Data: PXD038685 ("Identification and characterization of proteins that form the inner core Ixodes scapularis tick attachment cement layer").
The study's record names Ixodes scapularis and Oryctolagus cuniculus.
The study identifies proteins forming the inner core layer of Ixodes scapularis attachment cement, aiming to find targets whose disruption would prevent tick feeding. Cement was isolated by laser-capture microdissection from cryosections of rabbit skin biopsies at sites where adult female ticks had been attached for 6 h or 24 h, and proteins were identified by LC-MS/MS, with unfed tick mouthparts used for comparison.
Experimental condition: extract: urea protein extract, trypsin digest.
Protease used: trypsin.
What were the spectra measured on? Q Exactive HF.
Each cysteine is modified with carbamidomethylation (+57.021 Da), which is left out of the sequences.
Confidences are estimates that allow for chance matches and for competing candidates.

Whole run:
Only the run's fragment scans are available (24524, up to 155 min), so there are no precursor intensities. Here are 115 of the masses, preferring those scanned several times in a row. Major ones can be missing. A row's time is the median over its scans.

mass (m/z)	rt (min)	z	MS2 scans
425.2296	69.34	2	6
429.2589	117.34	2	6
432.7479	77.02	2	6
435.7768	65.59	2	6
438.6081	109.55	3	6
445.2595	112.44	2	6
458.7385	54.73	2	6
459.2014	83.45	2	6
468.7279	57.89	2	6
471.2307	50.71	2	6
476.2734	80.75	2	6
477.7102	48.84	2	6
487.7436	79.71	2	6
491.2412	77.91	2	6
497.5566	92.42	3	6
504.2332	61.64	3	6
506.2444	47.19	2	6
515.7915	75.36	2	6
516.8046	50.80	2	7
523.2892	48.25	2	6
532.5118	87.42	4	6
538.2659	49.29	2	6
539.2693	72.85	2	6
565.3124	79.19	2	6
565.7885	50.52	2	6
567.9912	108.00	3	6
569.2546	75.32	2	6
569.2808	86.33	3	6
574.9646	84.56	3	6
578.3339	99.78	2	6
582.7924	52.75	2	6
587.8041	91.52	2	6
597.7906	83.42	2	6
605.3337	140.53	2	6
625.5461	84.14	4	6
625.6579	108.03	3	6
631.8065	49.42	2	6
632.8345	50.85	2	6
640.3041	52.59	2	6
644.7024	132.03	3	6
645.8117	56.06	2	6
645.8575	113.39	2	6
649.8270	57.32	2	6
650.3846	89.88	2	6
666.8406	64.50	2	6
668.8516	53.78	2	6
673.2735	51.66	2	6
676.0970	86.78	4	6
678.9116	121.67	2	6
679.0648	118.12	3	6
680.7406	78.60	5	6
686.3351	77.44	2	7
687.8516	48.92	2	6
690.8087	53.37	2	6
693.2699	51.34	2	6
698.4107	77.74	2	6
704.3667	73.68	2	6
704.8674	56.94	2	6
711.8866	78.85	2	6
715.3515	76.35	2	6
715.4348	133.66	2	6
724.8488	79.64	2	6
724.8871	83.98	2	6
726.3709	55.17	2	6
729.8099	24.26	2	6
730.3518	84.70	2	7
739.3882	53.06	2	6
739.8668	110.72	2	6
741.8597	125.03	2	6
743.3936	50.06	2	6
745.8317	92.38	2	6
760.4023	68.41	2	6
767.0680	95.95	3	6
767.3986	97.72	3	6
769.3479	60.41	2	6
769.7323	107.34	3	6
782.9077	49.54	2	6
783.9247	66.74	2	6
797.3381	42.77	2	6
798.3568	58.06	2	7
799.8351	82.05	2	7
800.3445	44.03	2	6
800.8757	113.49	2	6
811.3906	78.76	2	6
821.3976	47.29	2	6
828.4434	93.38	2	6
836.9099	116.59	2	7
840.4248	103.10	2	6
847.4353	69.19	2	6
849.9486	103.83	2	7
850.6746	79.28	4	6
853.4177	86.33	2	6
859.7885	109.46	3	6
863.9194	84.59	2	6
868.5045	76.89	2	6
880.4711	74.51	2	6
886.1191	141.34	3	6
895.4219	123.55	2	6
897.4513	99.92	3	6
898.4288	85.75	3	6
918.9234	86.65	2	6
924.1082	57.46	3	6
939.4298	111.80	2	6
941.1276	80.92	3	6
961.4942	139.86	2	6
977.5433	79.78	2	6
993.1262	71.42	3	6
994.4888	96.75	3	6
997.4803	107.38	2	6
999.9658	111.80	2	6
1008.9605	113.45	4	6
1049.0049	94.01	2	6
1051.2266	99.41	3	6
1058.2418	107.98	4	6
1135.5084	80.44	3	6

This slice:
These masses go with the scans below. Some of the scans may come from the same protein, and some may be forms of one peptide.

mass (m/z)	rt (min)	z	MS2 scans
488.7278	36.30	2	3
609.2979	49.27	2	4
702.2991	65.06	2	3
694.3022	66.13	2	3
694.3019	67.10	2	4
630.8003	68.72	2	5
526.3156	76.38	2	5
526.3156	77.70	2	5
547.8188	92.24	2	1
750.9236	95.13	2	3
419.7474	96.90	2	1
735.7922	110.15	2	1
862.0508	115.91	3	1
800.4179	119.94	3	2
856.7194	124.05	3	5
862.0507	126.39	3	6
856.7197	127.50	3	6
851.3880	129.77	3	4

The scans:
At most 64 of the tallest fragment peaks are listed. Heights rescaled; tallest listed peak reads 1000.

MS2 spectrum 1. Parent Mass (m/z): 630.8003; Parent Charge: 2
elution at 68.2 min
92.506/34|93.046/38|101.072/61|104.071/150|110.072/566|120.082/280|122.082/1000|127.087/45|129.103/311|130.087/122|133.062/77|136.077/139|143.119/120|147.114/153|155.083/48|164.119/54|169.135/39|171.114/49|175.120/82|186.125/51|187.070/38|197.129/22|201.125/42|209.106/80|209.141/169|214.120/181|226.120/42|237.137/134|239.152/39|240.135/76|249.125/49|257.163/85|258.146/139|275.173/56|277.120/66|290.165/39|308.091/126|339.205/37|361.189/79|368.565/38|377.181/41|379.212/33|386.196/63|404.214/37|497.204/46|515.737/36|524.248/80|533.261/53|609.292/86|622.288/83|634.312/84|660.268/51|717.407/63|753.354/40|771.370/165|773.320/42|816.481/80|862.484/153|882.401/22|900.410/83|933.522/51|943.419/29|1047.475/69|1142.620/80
Labelled peaks: 101.072 [immonium Q], 110.072 [immonium H], 120.082 [immonium F], 129.103 [y1-H2O], 130.087 [y1-NH3], 147.114 [y1], 186.125 [a2], 214.120 [b2], 257.163 [y2-H2O], 258.146 [y2-NH3], 275.173 [y2], 361.189 [b3], 377.181 [y6-H2O^2+], 404.214 [y3], 497.204 [int. EHTE], 515.737 [y8-NH3^2+], 524.248 [y8^2+], 533.261 [y4], 609.292 [b5-H2O], 622.288 [precursor-NH3^2+], 634.312 [y5], 753.354 [y6-H2O], 771.370 [y6], 882.401 [y7-H2O], 900.410 [y7], 1047.475 [y8]
Best hit: [Carbamyl]-GIFEHTEEQK (85%)

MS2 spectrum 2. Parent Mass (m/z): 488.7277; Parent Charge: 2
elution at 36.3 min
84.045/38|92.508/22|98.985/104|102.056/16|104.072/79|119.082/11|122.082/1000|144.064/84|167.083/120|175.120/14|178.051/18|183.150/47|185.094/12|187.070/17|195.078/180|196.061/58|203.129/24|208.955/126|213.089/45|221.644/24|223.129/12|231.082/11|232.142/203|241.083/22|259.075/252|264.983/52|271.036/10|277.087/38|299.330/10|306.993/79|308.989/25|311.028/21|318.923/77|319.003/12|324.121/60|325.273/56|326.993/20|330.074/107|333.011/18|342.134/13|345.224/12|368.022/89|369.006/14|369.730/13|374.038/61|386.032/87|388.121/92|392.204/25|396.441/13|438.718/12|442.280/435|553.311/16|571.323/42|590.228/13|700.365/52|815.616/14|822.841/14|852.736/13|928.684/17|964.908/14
Labelled peaks: 84.045 [immonium E-H2O], 102.056 [a1], 175.120 [y1], 213.089 [b2-CH4SO], 221.644 [y4^2+], 232.142 [y2], 259.075 [b2-H2O], 277.087 [b2], 342.134 [b3-CH4SO], 345.224 [y3], 388.121 [b3-H2O], 442.280 [y4], 553.311 [y5-H2O], 571.323 [y5], 700.365 [y6]
Best hit: EM[Oxidation]EEPIGR (99%)

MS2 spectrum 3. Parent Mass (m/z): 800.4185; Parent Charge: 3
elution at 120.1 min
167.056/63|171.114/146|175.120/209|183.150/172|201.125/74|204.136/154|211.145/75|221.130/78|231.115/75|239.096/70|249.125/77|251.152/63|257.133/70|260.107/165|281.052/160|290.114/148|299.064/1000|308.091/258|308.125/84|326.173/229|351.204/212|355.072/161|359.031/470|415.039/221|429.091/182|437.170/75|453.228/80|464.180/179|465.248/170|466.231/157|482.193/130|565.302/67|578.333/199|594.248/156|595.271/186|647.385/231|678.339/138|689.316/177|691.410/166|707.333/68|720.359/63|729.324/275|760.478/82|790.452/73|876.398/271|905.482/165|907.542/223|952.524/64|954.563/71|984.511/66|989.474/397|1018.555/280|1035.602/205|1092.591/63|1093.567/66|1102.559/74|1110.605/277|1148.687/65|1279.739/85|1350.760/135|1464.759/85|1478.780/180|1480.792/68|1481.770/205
Labelled peaks: 204.136 [y2], 221.130 [a2], 231.115 [b2-H2O], 249.125 [b2], 326.173 [int. DIP], 351.204 [y3], 465.248 [y4], 578.333 [y5], 594.248 [b5], 689.316 [b6-H2O], 691.410 [y6], 707.333 [b6], 952.524 [y8], 1092.591 [y10-H2O], 1093.567 [y10-NH3], 1110.605 [y10], 1464.759 [y14-H2O]
Best hit: FTETDIPIDGTVGTNFLLNFGK (90%)

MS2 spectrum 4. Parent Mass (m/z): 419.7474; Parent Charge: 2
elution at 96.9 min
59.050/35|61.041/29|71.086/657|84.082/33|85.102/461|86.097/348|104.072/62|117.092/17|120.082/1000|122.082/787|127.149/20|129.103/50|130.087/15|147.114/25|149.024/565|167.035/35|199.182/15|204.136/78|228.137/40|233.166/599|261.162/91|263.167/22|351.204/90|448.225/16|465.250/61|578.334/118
Compared with scan 3, the neutral mass is about 1560.75 Da lighter. The peaks in common include that scan's y2, y3, y4 and y5.
Labelled peaks: 84.082 [immonium K-NH3], 86.097 [immonium L/I], 120.082 [immonium F], 129.103 [y1-H2O], 130.087 [y1-NH3], 147.114 [y1], 204.136 [y2], 228.137 [int. LN], 233.166 [a2], 261.162 [b2], 351.204 [y3], 448.225 [y4-NH3], 465.250 [y4], 578.334 [y5]
Best hit: FLLNFGK (90%)

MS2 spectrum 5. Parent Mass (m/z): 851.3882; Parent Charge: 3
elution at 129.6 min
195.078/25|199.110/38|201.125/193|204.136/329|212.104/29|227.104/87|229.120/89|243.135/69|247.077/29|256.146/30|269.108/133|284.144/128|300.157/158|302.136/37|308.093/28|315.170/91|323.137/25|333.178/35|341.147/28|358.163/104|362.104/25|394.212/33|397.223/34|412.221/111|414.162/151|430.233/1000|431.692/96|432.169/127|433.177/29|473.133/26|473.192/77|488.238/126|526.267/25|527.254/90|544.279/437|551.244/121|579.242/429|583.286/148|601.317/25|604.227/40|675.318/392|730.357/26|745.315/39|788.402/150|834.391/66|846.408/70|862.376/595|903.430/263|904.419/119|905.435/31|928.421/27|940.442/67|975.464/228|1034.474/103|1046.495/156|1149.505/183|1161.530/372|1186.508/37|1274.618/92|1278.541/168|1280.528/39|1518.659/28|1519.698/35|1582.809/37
Labelled peaks: 199.110 [int. PE-CO], 201.125 [int. DI-CO], 204.136 [y2], 212.104 [int. NP], 227.104 [int. PE], 229.120 [int. DI], 243.135 [int. IE], 247.077 [int. DM], 269.108 [b2], 300.157 [int. LAD], 315.170 [y3-H2O], 323.137 [int. NPE-H2O], 333.178 [y3], 341.147 [int. NPE], 358.163 [int. DIE], 362.104 [int. DMD], 397.223 [int. PWL], 412.221 [y4-H2O], 414.162 [b3-H2O], 430.233 [y4], 431.692 [b6^2+], 432.169 [b3], 473.192 [int. DIED], 488.238 [b7^2+], 526.267 [y5-H2O], 527.254 [y5-NH3], 544.279 [y5], 551.244 [a4], 579.242 [b4], 675.318 [y6], 745.315 [y13-NH3^2+], 788.402 [y7], 862.376 [b6], 903.430 [y8], 975.464 [b7], 1034.474 [y9], 1046.495 [b8], 1149.505 [y10], 1161.530 [b9], 1274.618 [b10], 1278.541 [y11]
Best hit: HMYFPWLADIEDMDIMNPEGK (99%)

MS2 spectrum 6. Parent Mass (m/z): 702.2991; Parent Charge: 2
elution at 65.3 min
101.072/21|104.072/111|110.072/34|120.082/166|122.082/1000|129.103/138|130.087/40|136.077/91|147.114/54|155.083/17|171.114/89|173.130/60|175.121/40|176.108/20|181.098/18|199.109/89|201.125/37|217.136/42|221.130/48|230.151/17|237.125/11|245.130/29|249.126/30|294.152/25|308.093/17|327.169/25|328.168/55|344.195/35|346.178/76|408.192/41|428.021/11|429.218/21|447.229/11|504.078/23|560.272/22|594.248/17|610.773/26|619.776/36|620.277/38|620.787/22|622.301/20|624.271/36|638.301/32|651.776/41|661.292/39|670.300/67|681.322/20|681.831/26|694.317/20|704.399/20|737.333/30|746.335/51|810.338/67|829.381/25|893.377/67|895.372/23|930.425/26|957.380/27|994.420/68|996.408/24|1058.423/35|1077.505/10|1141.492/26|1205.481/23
Labelled peaks: 120.082 [immonium F], 129.103 [y1-H2O], 130.087 [y1-NH3], 147.114 [y1], 171.114 [a2], 181.098 [b2-H2O], 199.109 [b2], 230.151 [y2-CH4SO], 294.152 [y2], 328.168 [b3-H2O], 344.195 [y3-CH4SO], 346.178 [b3], 408.192 [y3], 429.218 [b4-H2O], 447.229 [b4], 560.272 [y5-CH4SO], 594.248 [y10-H2O^2+], 619.776 [y11-CH4SO^2+], 620.277 [y11-CH4SO^2+ isotope], 624.271 [y5], 651.776 [y11^2+], 670.300 [precursor-CH4SO^2+], 746.335 [y7-CH4SO], 810.338 [y7], 893.377 [y8-CH4SO], 957.380 [y8], 994.420 [y9-CH4SO], 996.408 [b9], 1058.423 [y9], 1141.492 [y10-CH4SO], 1205.481 [y10]
Best hit: TPFTM[Oxidation]GETDNM[Oxidation]K (99%)

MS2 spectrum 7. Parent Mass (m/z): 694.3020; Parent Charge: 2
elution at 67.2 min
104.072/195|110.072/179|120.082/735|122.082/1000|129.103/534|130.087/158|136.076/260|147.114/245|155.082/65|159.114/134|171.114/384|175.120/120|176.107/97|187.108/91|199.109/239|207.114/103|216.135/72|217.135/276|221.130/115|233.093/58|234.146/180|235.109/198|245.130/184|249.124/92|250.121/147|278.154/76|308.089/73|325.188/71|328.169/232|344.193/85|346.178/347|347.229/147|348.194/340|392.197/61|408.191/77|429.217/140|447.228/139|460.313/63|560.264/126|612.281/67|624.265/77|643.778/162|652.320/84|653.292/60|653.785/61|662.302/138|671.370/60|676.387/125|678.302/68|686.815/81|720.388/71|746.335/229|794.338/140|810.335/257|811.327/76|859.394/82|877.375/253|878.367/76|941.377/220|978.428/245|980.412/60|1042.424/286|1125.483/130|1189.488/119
Compared with scan 6, this peptide measures about 15.99 Da lighter. Recurring here: scan 6's b2, b3, b4, y1, y3, y5 and y7. Shifted by that mass, divided by the ion's charge: scan 6's b9 to 980.412, y8 to 941.377, y9 to 1042.424, y10 to 1189.488, y11^2+ to 643.778.
Labelled peaks: 120.082 [immonium F], 129.103 [y1-H2O], 130.087 [y1-NH3], 147.114 [y1], 171.114 [a2], 199.109 [b2], 328.169 [b3-H2O], 344.193 [y3-CH4SO], 346.178 [b3], 408.191 [y3], 429.217 [b4-H2O], 447.228 [b4], 624.265 [y5], 643.778 [y11^2+], 662.302 [precursor-CH4SO^2+], 746.335 [y7-CH4SO], 810.335 [y7], 877.375 [y8-CH4SO], 941.377 [y8], 978.428 [y9-CH4SO], 980.412 [b9], 1042.424 [y9], 1189.488 [y10]
Best hit: TPFTMGETDNM[Oxidation]K (90%); or TPFTM[Oxidation]GETDNMK (10%)
Positional isomers that this scan does not fully resolve.

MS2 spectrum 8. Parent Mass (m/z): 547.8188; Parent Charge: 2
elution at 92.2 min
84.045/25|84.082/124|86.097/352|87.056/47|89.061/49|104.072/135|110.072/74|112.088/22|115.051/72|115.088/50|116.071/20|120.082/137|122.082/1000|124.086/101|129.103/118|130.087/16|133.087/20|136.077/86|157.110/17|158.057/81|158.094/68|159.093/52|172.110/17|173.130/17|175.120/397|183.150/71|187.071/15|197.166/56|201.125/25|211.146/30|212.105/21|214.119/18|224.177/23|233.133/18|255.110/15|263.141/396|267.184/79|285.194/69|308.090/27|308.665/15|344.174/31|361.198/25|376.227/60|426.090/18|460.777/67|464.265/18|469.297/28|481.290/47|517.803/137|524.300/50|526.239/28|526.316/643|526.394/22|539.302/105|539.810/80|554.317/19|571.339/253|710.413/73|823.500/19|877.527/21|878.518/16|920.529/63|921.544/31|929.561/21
Labelled peaks: 86.097 [immonium L/I], 87.056 [immonium N], 112.088 [immonium R-NH3], 157.110 [y1-H2O], 158.057 [b1], 158.094 [y1-NH3], 159.093 [immonium W], 175.120 [y1], 255.110 [b2], 344.174 [y2-NH3], 361.198 [y2], 460.777 [y7-NH3^2+], 469.297 [y7^2+], 524.300 [b4], 539.302 [precursor-NH3^2+], 554.317 [y4-NH3], 571.339 [y4], 710.413 [y5-NH3], 823.500 [y6-NH3]
Best hit: [Carbamyl]-NPLRPLWR (85%)

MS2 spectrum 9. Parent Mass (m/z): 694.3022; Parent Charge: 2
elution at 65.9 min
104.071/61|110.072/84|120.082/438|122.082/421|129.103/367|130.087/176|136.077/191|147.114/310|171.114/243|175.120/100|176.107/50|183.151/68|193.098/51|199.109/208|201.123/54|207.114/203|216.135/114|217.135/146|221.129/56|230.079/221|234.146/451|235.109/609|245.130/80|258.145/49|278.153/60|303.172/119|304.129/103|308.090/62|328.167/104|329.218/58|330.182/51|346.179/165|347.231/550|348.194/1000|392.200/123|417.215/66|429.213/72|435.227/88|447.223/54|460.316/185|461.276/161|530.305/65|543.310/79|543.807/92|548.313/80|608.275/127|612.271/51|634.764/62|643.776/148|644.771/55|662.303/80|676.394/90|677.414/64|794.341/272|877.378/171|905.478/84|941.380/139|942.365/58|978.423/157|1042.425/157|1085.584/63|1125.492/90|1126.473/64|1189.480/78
Same precursor as scan 7. A modification may sit on another residue here, which would move the fragments between the two sites. Shared peaks include that scan's b2, b3, b4, y1, y8, y9 and y11^2+.
Labelled peaks: 120.082 [immonium F], 129.103 [y1-H2O], 130.087 [y1-NH3], 147.114 [y1], 171.114 [a2], 199.109 [b2], 278.153 [y2], 328.167 [b3-H2O], 346.179 [b3], 392.200 [y3], 429.213 [b4-H2O], 447.223 [b4], 608.275 [y5], 643.776 [y11^2+], 662.303 [precursor-CH4SO^2+], 794.341 [y7], 877.378 [y8-CH4SO], 941.380 [y8], 978.423 [y9-CH4SO], 1042.425 [y9], 1125.492 [y10-CH4SO]
Best hit: TPFTM[Oxidation]GETDNMK (99%)

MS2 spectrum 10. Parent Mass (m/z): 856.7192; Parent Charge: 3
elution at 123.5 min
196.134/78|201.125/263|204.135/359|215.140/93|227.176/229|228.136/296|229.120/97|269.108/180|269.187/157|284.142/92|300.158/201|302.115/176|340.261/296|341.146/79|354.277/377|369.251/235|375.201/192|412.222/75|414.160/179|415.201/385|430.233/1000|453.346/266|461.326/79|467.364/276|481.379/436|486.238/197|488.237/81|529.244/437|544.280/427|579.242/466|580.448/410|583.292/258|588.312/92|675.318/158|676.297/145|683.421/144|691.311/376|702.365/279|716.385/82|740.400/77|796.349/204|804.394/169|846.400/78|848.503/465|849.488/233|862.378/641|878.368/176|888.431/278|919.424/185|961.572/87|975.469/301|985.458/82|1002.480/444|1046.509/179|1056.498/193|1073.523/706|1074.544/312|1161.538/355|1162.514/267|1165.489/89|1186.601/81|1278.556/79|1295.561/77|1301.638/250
Against scan 5, this peptide measures about 15.99 Da heavier. Shared peaks include scan 5's b6, b7, b7^2+, b8, b9, y2, y4 and y5. Moved by the same mass: scan 5's y6 to 691.311, y7 to 804.394, y8 to 919.424, y10 to 1165.489.
Labelled peaks: 204.135 [y2], 269.108 [b2], 300.158 [int. LAD], 341.146 [int. NPE], 412.222 [y4-H2O], 414.160 [b3-H2O], 430.233 [y4], 486.238 [int. WLAD], 488.237 [b7^2+], 544.280 [y5], 579.242 [b4], 583.292 [int. PWLAD], 676.297 [b5], 691.311 [y6], 740.400 [y7-CH4SO], 804.394 [y7], 862.378 [b6], 919.424 [y8], 975.469 [b7], 1046.509 [b8], 1161.538 [b9], 1165.489 [y10]
Best hit: HMYFPWLADIEDMDIM[Oxidation]NPEGK (98%)

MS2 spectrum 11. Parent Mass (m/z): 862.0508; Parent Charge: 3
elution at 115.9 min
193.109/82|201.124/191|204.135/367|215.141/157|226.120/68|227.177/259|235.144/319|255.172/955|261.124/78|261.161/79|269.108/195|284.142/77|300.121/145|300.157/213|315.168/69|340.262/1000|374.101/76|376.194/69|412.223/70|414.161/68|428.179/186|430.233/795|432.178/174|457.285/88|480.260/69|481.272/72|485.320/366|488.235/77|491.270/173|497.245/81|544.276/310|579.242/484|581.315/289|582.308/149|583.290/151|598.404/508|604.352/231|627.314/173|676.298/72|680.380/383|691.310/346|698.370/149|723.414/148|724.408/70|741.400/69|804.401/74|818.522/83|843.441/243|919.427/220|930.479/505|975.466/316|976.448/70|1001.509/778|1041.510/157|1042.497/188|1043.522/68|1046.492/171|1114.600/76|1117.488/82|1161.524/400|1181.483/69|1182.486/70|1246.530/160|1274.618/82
Relative to scan 10, the neutral mass is about 15.99 Da heavier. The peaks in common include that scan's b8, b9, y2, y4, y5, y6, y7 and y8. Moved by the same mass: scan 10's y10 to 1181.483.
Labelled peaks: 204.135 [y2], 269.108 [b2], 300.157 [int. LAD], 315.168 [y3-H2O], 412.223 [y4-H2O], 414.161 [b3-H2O], 430.233 [y4], 432.178 [b3], 488.235 [b7^2+], 544.276 [y5], 579.242 [b4], 583.290 [int. PWLAD], 627.314 [y6-CH4SO], 676.298 [b5], 691.310 [y6], 804.401 [y7], 919.427 [y8], 975.466 [b7], 1046.492 [b8], 1117.488 [b18-H2O^2+], 1161.524 [b9], 1181.483 [y10], 1182.486 [b19-NH3^2+], 1246.530 [y11-CH4SO], 1274.618 [b10]
Best hit: HMYFPWLADIEDM[Oxidation]DIM[Oxidation]NPEGK (99%)
Probably mixed in: YIGHNIIDDPSDQLASYVTSAFR [z=3] - 480.260 [y4], 680.380 [y6], 698.370 [b6], 843.441 [y7], 930.479 [y8], 1001.509 [y9], 1041.510 [b9], 1114.600 [y10]

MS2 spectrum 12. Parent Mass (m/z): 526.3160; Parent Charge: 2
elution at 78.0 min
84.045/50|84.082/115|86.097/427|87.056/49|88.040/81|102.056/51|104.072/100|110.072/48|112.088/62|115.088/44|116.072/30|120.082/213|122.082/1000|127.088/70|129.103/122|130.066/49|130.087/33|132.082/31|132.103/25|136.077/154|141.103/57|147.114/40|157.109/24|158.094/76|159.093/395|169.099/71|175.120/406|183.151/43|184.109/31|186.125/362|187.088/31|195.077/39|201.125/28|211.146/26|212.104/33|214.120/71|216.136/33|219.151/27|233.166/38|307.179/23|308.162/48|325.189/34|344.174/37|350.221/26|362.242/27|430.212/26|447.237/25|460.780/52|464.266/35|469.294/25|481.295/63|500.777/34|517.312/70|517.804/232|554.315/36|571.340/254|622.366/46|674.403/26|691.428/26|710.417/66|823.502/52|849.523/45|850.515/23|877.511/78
Against scan 8, the neutral mass is about 43.01 Da lighter. Shared peaks include that scan's y1, y4 and y7^2+. Shifted by that mass: scan 8's b2 to 212.104, b4 to 481.295.
Labelled peaks: 86.097 [immonium L/I], 87.056 [a1], 112.088 [immonium R-NH3], 157.109 [y1-H2O], 158.094 [y1-NH3], 159.093 [immonium W], 175.120 [y1], 183.151 [int. PL-CO], 184.109 [a2], 195.077 [b2-NH3], 211.146 [int. PL], 212.104 [b2], 307.179 [b3-H2O], 308.162 [b3-NH3], 325.189 [b3], 344.174 [y2-NH3], 460.780 [y7-NH3^2+], 464.266 [b4-NH3], 469.294 [y7^2+], 481.295 [b4], 517.312 [precursor-H2O^2+], 517.804 [precursor-NH3^2+], 554.315 [y4-NH3], 571.340 [y4], 674.403 [b6-NH3], 691.428 [b6], 710.417 [y5-NH3], 823.502 [y6-NH3], 877.511 [b7]
Best hit: NPLRPLWR (99%)

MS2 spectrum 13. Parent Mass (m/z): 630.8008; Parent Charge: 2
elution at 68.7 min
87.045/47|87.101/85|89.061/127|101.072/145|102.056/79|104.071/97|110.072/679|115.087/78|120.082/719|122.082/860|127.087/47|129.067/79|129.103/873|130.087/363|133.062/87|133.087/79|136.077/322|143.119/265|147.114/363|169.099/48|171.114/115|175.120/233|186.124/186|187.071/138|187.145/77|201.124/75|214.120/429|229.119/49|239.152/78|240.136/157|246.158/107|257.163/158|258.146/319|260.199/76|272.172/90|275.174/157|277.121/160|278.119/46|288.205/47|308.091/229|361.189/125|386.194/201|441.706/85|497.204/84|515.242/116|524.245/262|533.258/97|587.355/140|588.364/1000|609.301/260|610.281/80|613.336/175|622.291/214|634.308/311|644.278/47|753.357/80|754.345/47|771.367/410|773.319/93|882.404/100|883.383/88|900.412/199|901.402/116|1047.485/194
Same precursor as scan 1. Shared peaks include scan 1's y1, y2, y4, y5, y6, y7, y8 and y8^2+.
Labelled peaks: 101.072 [immonium Q], 102.056 [immonium E], 110.072 [immonium H], 120.082 [immonium F], 129.103 [y1-H2O], 130.087 [y1-NH3], 147.114 [y1], 186.124 [a2], 214.120 [b2], 257.163 [y2-H2O], 258.146 [y2-NH3], 275.174 [y2], 277.121 [int. FE], 361.189 [b3], 441.706 [y7-H2O^2+], 497.204 [int. EHTE], 524.245 [y8^2+], 533.258 [y4], 622.291 [precursor-NH3^2+], 634.308 [y5], 753.357 [y6-H2O], 754.345 [y6-NH3], 771.367 [y6], 882.404 [y7-H2O], 883.383 [y7-NH3], 900.412 [y7], 1047.485 [y8]
Best hit: [Carbamyl]-GIFEHTEEQK (90%)

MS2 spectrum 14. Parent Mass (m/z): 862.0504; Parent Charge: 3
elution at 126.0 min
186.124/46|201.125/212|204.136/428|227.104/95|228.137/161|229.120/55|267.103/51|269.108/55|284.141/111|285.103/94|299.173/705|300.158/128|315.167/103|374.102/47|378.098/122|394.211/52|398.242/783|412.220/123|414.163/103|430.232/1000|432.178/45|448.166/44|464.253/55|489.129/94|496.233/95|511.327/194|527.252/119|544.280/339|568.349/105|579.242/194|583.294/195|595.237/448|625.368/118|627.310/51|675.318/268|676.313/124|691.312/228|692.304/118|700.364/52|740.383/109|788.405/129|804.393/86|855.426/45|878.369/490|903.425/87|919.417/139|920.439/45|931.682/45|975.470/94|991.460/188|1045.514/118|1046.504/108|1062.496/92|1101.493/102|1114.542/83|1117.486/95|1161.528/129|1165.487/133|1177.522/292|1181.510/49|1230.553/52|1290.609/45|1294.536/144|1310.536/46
The same precursor as scan 11, but 10 min later. A modification may sit on another residue here, which would move the fragments between the two sites. Recurring here: scan 11's y2, y4 and y5.
Labelled peaks: 186.124 [y2-H2O], 201.125 [int. DI-CO], 204.136 [y2], 227.104 [int. PE], 229.120 [int. DI], 284.141 [int. PW], 285.103 [b2], 300.158 [int. LAD], 315.167 [y3-H2O], 378.098 [int. DM[Oxidation]D], 412.220 [y4-H2O], 430.232 [y4], 448.166 [b3], 496.233 [b7^2+], 527.252 [y5-NH3], 544.280 [y5], 583.294 [int. PWLAD], 595.237 [b4], 675.318 [y6], 788.405 [y7], 878.369 [b6], 903.425 [y8], 991.460 [b7], 1062.496 [b8], 1101.493 [y10-CH4SO], 1117.486 [b18-H2O^2+], 1165.487 [y10], 1177.522 [b9], 1290.609 [b10], 1294.536 [y11]
Best hit: HM[Oxidation]YFPWLADIEDM[Oxidation]DIMNPEGK (85%); or HM[Oxidation]YFPWLADIEDMDIM[Oxidation]NPEGK (15%)
Positional isomers that this scan does not fully resolve.

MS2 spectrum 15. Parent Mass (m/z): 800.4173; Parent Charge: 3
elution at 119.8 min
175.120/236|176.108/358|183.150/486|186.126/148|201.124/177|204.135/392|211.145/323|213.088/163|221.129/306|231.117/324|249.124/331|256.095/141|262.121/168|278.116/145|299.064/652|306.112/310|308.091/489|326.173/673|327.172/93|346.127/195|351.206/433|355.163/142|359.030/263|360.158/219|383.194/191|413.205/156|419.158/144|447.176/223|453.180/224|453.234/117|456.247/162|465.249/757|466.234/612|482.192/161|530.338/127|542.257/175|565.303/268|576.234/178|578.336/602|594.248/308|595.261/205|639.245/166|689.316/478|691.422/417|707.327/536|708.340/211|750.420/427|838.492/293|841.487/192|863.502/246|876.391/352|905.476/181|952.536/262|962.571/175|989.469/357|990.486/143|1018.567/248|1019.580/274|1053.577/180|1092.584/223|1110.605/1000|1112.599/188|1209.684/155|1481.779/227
The same precursor as scan 3 and at about the same time. The peaks in common include that scan's b6, y2, y3, y4, y5, y6, y8 and y10.
Labelled peaks: 176.108 [y3^2+], 183.150 [int. IP-CO], 186.126 [y2-H2O], 201.124 [int. TV], 204.135 [y2], 211.145 [int. IP], 221.129 [a2], 231.117 [b2-H2O], 249.124 [b2], 262.121 [int. NF], 326.173 [int. DIP], 346.127 [int. ETD], 351.206 [y3], 360.158 [b3-H2O], 383.194 [int. PIDG], 447.176 [int. TETD], 465.249 [y4], 576.234 [b5-H2O], 578.336 [y5], 594.248 [b5], 689.316 [b6-H2O], 691.422 [y6], 707.327 [b6], 838.492 [y7], 952.536 [y8], 1053.577 [y9], 1092.584 [y10-H2O], 1110.605 [y10], 1209.684 [y11]
Best hit: FTETDIPIDGTVGTNFLLNFGK (99%)

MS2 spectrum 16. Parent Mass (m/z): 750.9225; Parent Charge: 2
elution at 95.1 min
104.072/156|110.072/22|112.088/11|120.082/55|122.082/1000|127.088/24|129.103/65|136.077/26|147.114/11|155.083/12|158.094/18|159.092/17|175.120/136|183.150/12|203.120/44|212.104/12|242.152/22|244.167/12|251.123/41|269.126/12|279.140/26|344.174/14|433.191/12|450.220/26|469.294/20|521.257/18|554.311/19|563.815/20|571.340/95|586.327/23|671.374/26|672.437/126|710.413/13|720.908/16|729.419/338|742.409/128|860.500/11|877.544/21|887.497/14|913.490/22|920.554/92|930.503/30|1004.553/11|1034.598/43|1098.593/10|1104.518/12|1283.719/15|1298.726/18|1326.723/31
Labelled peaks: 112.088 [immonium R-NH3], 120.082 [immonium F], 158.094 [y1-NH3], 159.092 [immonium W], 175.120 [y1], 344.174 [y2-NH3], 433.191 [b3-NH3], 450.220 [b3], 469.294 [y7^2+], 554.311 [y4-NH3], 571.340 [y4], 710.413 [y5-NH3], 742.409 [precursor-NH3^2+], 920.554 [y7-NH3], 930.503 [b7], 1034.598 [y8-NH3], 1298.726 [a10], 1326.723 [b10]
Best hit: [Carbamyl]-FMKNPLRPLWR (25%); or FMK[Carbamyl]NPLRPLWR (10%)
Positional isomers that this scan does not fully resolve.

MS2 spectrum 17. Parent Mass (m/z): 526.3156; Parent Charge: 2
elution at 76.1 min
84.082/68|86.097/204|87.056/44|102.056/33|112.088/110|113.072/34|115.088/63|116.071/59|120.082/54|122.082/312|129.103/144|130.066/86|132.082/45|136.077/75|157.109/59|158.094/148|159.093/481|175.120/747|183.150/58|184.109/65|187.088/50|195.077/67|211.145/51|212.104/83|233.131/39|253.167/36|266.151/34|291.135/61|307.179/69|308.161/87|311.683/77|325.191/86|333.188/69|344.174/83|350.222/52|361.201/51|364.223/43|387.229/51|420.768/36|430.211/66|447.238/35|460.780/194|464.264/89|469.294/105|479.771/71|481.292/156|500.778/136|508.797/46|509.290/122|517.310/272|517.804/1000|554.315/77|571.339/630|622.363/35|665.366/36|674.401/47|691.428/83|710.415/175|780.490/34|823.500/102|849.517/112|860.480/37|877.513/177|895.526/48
Same precursor as scan 12, but 2 min earlier. The peaks in common include that scan's b2, b3, b4, b6, b7, y1, y4 and y7^2+.
Labelled peaks: 86.097 [immonium L/I], 87.056 [a1], 112.088 [immonium R-NH3], 157.109 [y1-H2O], 158.094 [y1-NH3], 159.093 [immonium W], 175.120 [y1], 183.150 [int. PL-CO], 184.109 [a2], 195.077 [b2-NH3], 211.145 [int. PL], 212.104 [b2], 307.179 [b3-H2O], 308.161 [b3-NH3], 325.191 [b3], 344.174 [y2-NH3], 361.201 [y2], 364.223 [y5^2+], 420.768 [y6^2+], 460.780 [y7-NH3^2+], 464.264 [b4-NH3], 469.294 [y7^2+], 481.292 [b4], 517.310 [precursor-H2O^2+], 517.804 [precursor-NH3^2+], 554.315 [y4-NH3], 571.339 [y4], 674.401 [b6-NH3], 691.428 [b6], 710.415 [y5-NH3], 823.500 [y6-NH3], 849.517 [a7], 860.480 [b7-NH3], 877.513 [b7]
Best hit: NPLRPLWR (99%)

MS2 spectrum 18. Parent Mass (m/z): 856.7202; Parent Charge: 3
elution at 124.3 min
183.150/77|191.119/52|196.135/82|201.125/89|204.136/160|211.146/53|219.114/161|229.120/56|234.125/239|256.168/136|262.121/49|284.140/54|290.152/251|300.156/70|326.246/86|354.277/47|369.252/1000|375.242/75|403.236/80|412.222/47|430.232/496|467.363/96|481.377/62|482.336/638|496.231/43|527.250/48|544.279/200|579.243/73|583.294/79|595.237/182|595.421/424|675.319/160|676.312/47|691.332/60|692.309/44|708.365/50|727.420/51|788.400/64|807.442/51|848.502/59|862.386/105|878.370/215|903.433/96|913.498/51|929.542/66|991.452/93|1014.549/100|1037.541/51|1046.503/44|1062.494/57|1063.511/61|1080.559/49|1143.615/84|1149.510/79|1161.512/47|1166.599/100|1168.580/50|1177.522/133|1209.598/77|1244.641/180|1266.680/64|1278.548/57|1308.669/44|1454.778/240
The same precursor as scan 10. A modification may sit on another residue here, which would move the fragments between the two sites. The peaks in common include that scan's y2, y4 and y5.
Labelled peaks: 204.136 [y2], 300.156 [int. LAD], 412.222 [y4-H2O], 430.232 [y4], 496.231 [b7^2+], 527.250 [y5-NH3], 544.279 [y5], 583.294 [int. PWLAD], 595.237 [b4], 675.319 [y6], 788.400 [y7], 878.370 [b6], 903.433 [y8], 991.452 [b7], 1062.494 [b8], 1149.510 [y10], 1177.522 [b9], 1278.548 [y11]
Best hit: HM[Oxidation]YFPWLADIEDMDIMNPEGK (98%)

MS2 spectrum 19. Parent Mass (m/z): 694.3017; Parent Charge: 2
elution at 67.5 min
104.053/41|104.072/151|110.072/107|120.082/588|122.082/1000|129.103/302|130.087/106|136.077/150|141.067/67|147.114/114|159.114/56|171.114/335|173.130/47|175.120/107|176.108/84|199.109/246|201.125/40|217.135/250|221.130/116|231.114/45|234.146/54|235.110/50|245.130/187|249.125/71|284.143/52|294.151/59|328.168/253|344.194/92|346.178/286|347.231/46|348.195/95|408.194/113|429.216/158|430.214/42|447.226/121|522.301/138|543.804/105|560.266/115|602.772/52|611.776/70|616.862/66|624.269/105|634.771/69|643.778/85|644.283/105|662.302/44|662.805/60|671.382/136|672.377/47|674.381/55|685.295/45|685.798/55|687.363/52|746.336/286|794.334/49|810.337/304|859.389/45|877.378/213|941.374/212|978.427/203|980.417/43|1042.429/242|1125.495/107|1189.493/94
Same precursor as scan 7 and at about the same time. The peaks in common include that scan's y1, y3, y5, y7, y8, y9, y10 and y11^2+.
Labelled peaks: 104.053 [immonium M], 120.082 [immonium F], 129.103 [y1-H2O], 130.087 [y1-NH3], 147.114 [y1], 171.114 [a2], 199.109 [b2], 217.135 [int. PF-CO], 221.130 [int. FT-CO], 231.114 [int. FT-H2O], 245.130 [int. PF], 249.125 [int. FT], 294.151 [y2], 328.168 [b3-H2O], 344.194 [y3-CH4SO], 346.178 [b3], 408.194 [y3], 429.216 [b4-H2O], 447.226 [b4], 611.776 [y11-CH4SO^2+], 624.269 [y5], 634.771 [y11-H2O^2+], 643.778 [y11^2+], 644.283 [y11^2+ isotope], 662.302 [precursor-CH4SO^2+], 662.805 [precursor-CH4SO^2+ isotope], 685.295 [precursor-H2O^2+], 685.798 [precursor-H2O^2+ isotope], 746.336 [y7-CH4SO], 810.337 [y7], 877.378 [y8-CH4SO], 941.374 [y8], 978.427 [y9-CH4SO], 980.417 [b9], 1042.429 [y9], 1125.495 [y10-CH4SO], 1189.493 [y10]
Best hit: TPFTMGETDNM[Oxidation]K (99%)

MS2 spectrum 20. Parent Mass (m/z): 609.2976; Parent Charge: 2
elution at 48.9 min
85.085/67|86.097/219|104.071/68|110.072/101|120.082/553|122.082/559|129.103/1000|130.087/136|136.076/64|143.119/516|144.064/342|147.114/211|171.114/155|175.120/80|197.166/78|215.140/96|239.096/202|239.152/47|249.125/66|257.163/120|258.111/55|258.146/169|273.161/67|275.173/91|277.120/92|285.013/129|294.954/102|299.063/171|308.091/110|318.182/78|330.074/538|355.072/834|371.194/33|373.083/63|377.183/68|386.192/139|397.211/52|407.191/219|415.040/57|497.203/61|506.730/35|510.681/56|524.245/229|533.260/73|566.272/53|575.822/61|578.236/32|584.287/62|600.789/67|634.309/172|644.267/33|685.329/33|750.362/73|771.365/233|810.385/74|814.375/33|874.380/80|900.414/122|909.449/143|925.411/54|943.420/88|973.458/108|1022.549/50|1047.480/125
Compared with scan 1, this peptide measures about 43.01 Da lighter. Shared peaks include scan 1's y1, y2, y4, y5, y6, y7, y8 and y8^2+. Shifted by that mass: scan 1's b2 to 171.114, b3 to 318.182.
Labelled peaks: 86.097 [immonium L/I], 110.072 [immonium H], 120.082 [immonium F], 129.103 [y1-H2O], 130.087 [y1-NH3], 143.119 [a2], 147.114 [y1], 171.114 [b2], 257.163 [y2-H2O], 258.146 [y2-NH3], 275.173 [y2], 318.182 [b3], 377.183 [y6-H2O^2+], 386.192 [y6^2+], 497.203 [int. EHTE], 524.245 [y8^2+], 533.260 [y4], 566.272 [b5-H2O], 584.287 [b5], 600.789 [precursor-NH3^2+], 634.309 [y5], 685.329 [b6], 771.365 [y6], 814.375 [b7], 900.414 [y7], 925.411 [b8-H2O], 943.420 [b8], 1047.480 [y8]
Best hit: GIFEHTEEQK (99%)

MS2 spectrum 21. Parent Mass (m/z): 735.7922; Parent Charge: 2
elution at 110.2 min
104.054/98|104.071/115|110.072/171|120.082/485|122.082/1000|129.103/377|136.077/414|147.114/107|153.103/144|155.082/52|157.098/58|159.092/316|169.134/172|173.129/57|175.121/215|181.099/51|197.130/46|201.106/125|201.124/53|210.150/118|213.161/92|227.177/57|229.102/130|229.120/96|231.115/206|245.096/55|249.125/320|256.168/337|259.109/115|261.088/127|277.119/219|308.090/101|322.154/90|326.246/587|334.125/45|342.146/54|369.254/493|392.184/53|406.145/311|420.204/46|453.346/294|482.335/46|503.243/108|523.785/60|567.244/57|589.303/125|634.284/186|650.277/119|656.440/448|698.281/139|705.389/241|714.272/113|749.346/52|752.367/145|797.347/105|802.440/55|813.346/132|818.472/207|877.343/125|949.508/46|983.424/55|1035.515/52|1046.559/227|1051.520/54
Labelled peaks: 104.054 [immonium M], 120.082 [immonium F], 136.077 [immonium Y], 159.092 [immonium W], 175.121 [y1], 249.125 [a2], 259.109 [b2-H2O], 277.119 [b2], 420.204 [y3], 503.243 [y4-CH4SO], 567.244 [y4], 650.277 [y5-CH4SO], 714.272 [y5], 813.346 [y6-CH4SO], 877.343 [y6]
Best hit: EFMWYM[Oxidation]M[Oxidation]NMR (45%); or EFM[Oxidation]WYMM[Oxidation]NMR (30%); or EFMWYM[Oxidation]MNM[Oxidation]R (15%); or EFM[Oxidation]WYMMNM[Oxidation]R (5%)
Positional isomers that this scan does not fully resolve.

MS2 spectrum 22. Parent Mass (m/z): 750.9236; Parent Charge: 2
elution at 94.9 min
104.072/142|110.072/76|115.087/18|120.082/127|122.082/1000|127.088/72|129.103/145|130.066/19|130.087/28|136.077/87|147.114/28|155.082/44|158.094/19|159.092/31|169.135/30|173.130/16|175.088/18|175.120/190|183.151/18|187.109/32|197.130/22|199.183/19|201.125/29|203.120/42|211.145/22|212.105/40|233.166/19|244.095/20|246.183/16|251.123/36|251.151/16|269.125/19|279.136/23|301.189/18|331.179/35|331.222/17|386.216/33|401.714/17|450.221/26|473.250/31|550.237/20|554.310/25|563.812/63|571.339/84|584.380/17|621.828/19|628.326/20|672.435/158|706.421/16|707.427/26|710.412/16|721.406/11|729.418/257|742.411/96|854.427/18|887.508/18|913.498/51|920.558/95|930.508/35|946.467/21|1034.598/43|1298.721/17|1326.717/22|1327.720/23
Labelled peaks: 120.082 [immonium F], 158.094 [y1-NH3], 159.092 [immonium W], 175.120 [y1], 450.221 [b3], 554.310 [y4-NH3], 571.339 [y4], 710.412 [y5-NH3], 742.411 [precursor-NH3^2+], 920.558 [y7-NH3], 930.508 [b7], 1034.598 [y8-NH3], 1298.721 [a10], 1326.717 [b10], 1327.720 [b10 isotope]
Best hit: [Carbamyl]-FMKNPLRPLWR (25%); or FMK[Carbamyl]NPLRPLWR (15%)
Positional isomers that this scan does not fully resolve.

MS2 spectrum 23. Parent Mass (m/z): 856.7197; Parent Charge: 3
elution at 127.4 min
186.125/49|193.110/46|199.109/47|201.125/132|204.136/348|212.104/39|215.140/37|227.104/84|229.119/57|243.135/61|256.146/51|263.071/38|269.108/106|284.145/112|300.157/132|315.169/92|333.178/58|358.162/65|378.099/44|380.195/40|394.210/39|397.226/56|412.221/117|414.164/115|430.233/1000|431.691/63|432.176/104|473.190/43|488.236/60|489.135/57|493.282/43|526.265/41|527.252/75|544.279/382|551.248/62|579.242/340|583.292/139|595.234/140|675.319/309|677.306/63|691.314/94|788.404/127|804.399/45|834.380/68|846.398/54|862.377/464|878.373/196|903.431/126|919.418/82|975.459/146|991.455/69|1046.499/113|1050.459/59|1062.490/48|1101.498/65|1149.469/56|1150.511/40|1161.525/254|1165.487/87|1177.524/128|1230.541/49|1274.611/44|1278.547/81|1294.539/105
Same precursor as scan 10, but 4 min later. A modification may sit on another residue here, which would move the fragments between the two sites. Recurring here: that scan's b7, b7^2+, b8, b9, y2, y4, y5 and y10.
Labelled peaks: 186.125 [y2-H2O], 199.109 [int. PE-CO], 201.125 [int. DI-CO], 204.136 [y2], 212.104 [int. NP], 215.140 [int. IE-CO], 227.104 [int. PE], 229.119 [int. DI], 243.135 [int. IE], 263.071 [int. DM[Oxidation]], 269.108 [b2], 300.157 [int. LAD], 315.169 [y3-H2O], 333.178 [y3], 358.162 [int. DIE], 378.099 [int. DM[Oxidation]D], 397.226 [int. PWL], 412.221 [y4-H2O], 414.164 [b3-H2O], 430.233 [y4], 431.691 [b6^2+], 432.176 [b3], 473.190 [int. DIED], 488.236 [b7^2+], 526.265 [y5-H2O], 527.252 [y5-NH3], 544.279 [y5], 551.248 [a4], 579.242 [b4], 583.292 [int. PWLAD], 675.319 [y6], 788.404 [y7], 834.380 [a6], 862.377 [b6], 903.431 [y8], 975.459 [b7], 1046.499 [b8], 1050.459 [y9], 1101.498 [y10-CH4SO], 1161.525 [b9], 1165.487 [y10], 1230.541 [y11-CH4SO], 1274.611 [b10], 1294.539 [y11]
Best hit: HMYFPWLADIEDM[Oxidation]DIMNPEGK (98%)

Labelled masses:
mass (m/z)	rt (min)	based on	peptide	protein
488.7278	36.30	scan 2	EM[Oxidation]EEPIGR	Putative vitellogenin-1 (A0A4D5RGV6)
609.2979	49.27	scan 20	GIFEHTEEQK	Putative vitellogenin-1 (A0A4D5RGV6)
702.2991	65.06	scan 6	TPFTM[Oxidation]GETDNM[Oxidation]K	Putative vitellogenin-1 (A0A4D5RGV6)
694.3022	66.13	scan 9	TPFTM[Oxidation]GETDNMK	Putative vitellogenin-1 (A0A4D5RGV6)
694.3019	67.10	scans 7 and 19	TPFTMGETDNM[Oxidation]K	Putative vitellogenin-1 (A0A4D5RGV6)
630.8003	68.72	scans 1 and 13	[Carbamyl]-GIFEHTEEQK	Putative vitellogenin-1 (A0A4D5RGV6)
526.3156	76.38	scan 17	NPLRPLWR	Putative vitellogenin-1 (A0A4D5RGV6)
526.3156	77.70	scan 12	NPLRPLWR	Putative vitellogenin-1 (A0A4D5RGV6)
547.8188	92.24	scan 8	[Carbamyl]-NPLRPLWR	Putative vitellogenin-1 (A0A4D5RGV6)
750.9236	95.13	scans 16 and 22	[Carbamyl]-FMKNPLRPLWR (only a guess)	Putative vitellogenin-1 (A0A4D5RGV6), if the peptide is right
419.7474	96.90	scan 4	FLLNFGK	Putative vitellogenin-1 (A0A4D5RGV6)
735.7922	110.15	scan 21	EFMWYM[Oxidation]M[Oxidation]NMR (site uncertain)	Putative vitellogenin-1 (A0A4D5RGV6)
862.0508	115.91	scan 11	HMYFPWLADIEDM[Oxidation]DIM[Oxidation]NPEGK	Putative vitellogenin-1 (A0A4D5RGV6) (or a close relative)
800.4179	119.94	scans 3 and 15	FTETDIPIDGTVGTNFLLNFGK	Putative vitellogenin-1 (A0A4D5RGV6)
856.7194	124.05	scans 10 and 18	HM[Oxidation]YFPWLADIEDMDIMNPEGK	Putative vitellogenin-1 (A0A4D5RGV6) (or a close relative)
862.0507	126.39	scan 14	HM[Oxidation]YFPWLADIEDM[Oxidation]DIMNPEGK (site uncertain)	Putative vitellogenin-1 (A0A4D5RGV6) (or a close relative)
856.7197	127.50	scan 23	HMYFPWLADIEDM[Oxidation]DIMNPEGK	Putative vitellogenin-1 (A0A4D5RGV6) (or a close relative)
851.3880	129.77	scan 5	HMYFPWLADIEDMDIMNPEGK	Putative vitellogenin-1 (A0A4D5RGV6) (or a close relative)

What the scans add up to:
- Scans 1, 2, 3, 4, 5, 6, 7, 8, 9, 10, 11, 12, 13, 14, 15, 17, 18, 19, 20, 21 and 23: 8 peptides of Putative vitellogenin-1 (A0A4D5RGV6). These scans cover residues 1171-1182, 1199-1220, 1232-1241, 1248-1255, 1259-1266, 1307-1316 and 1321-1341 of its 1693 residues. 1 of the peptides could also come from a close relative. Scans 16 and 22 may belong here too.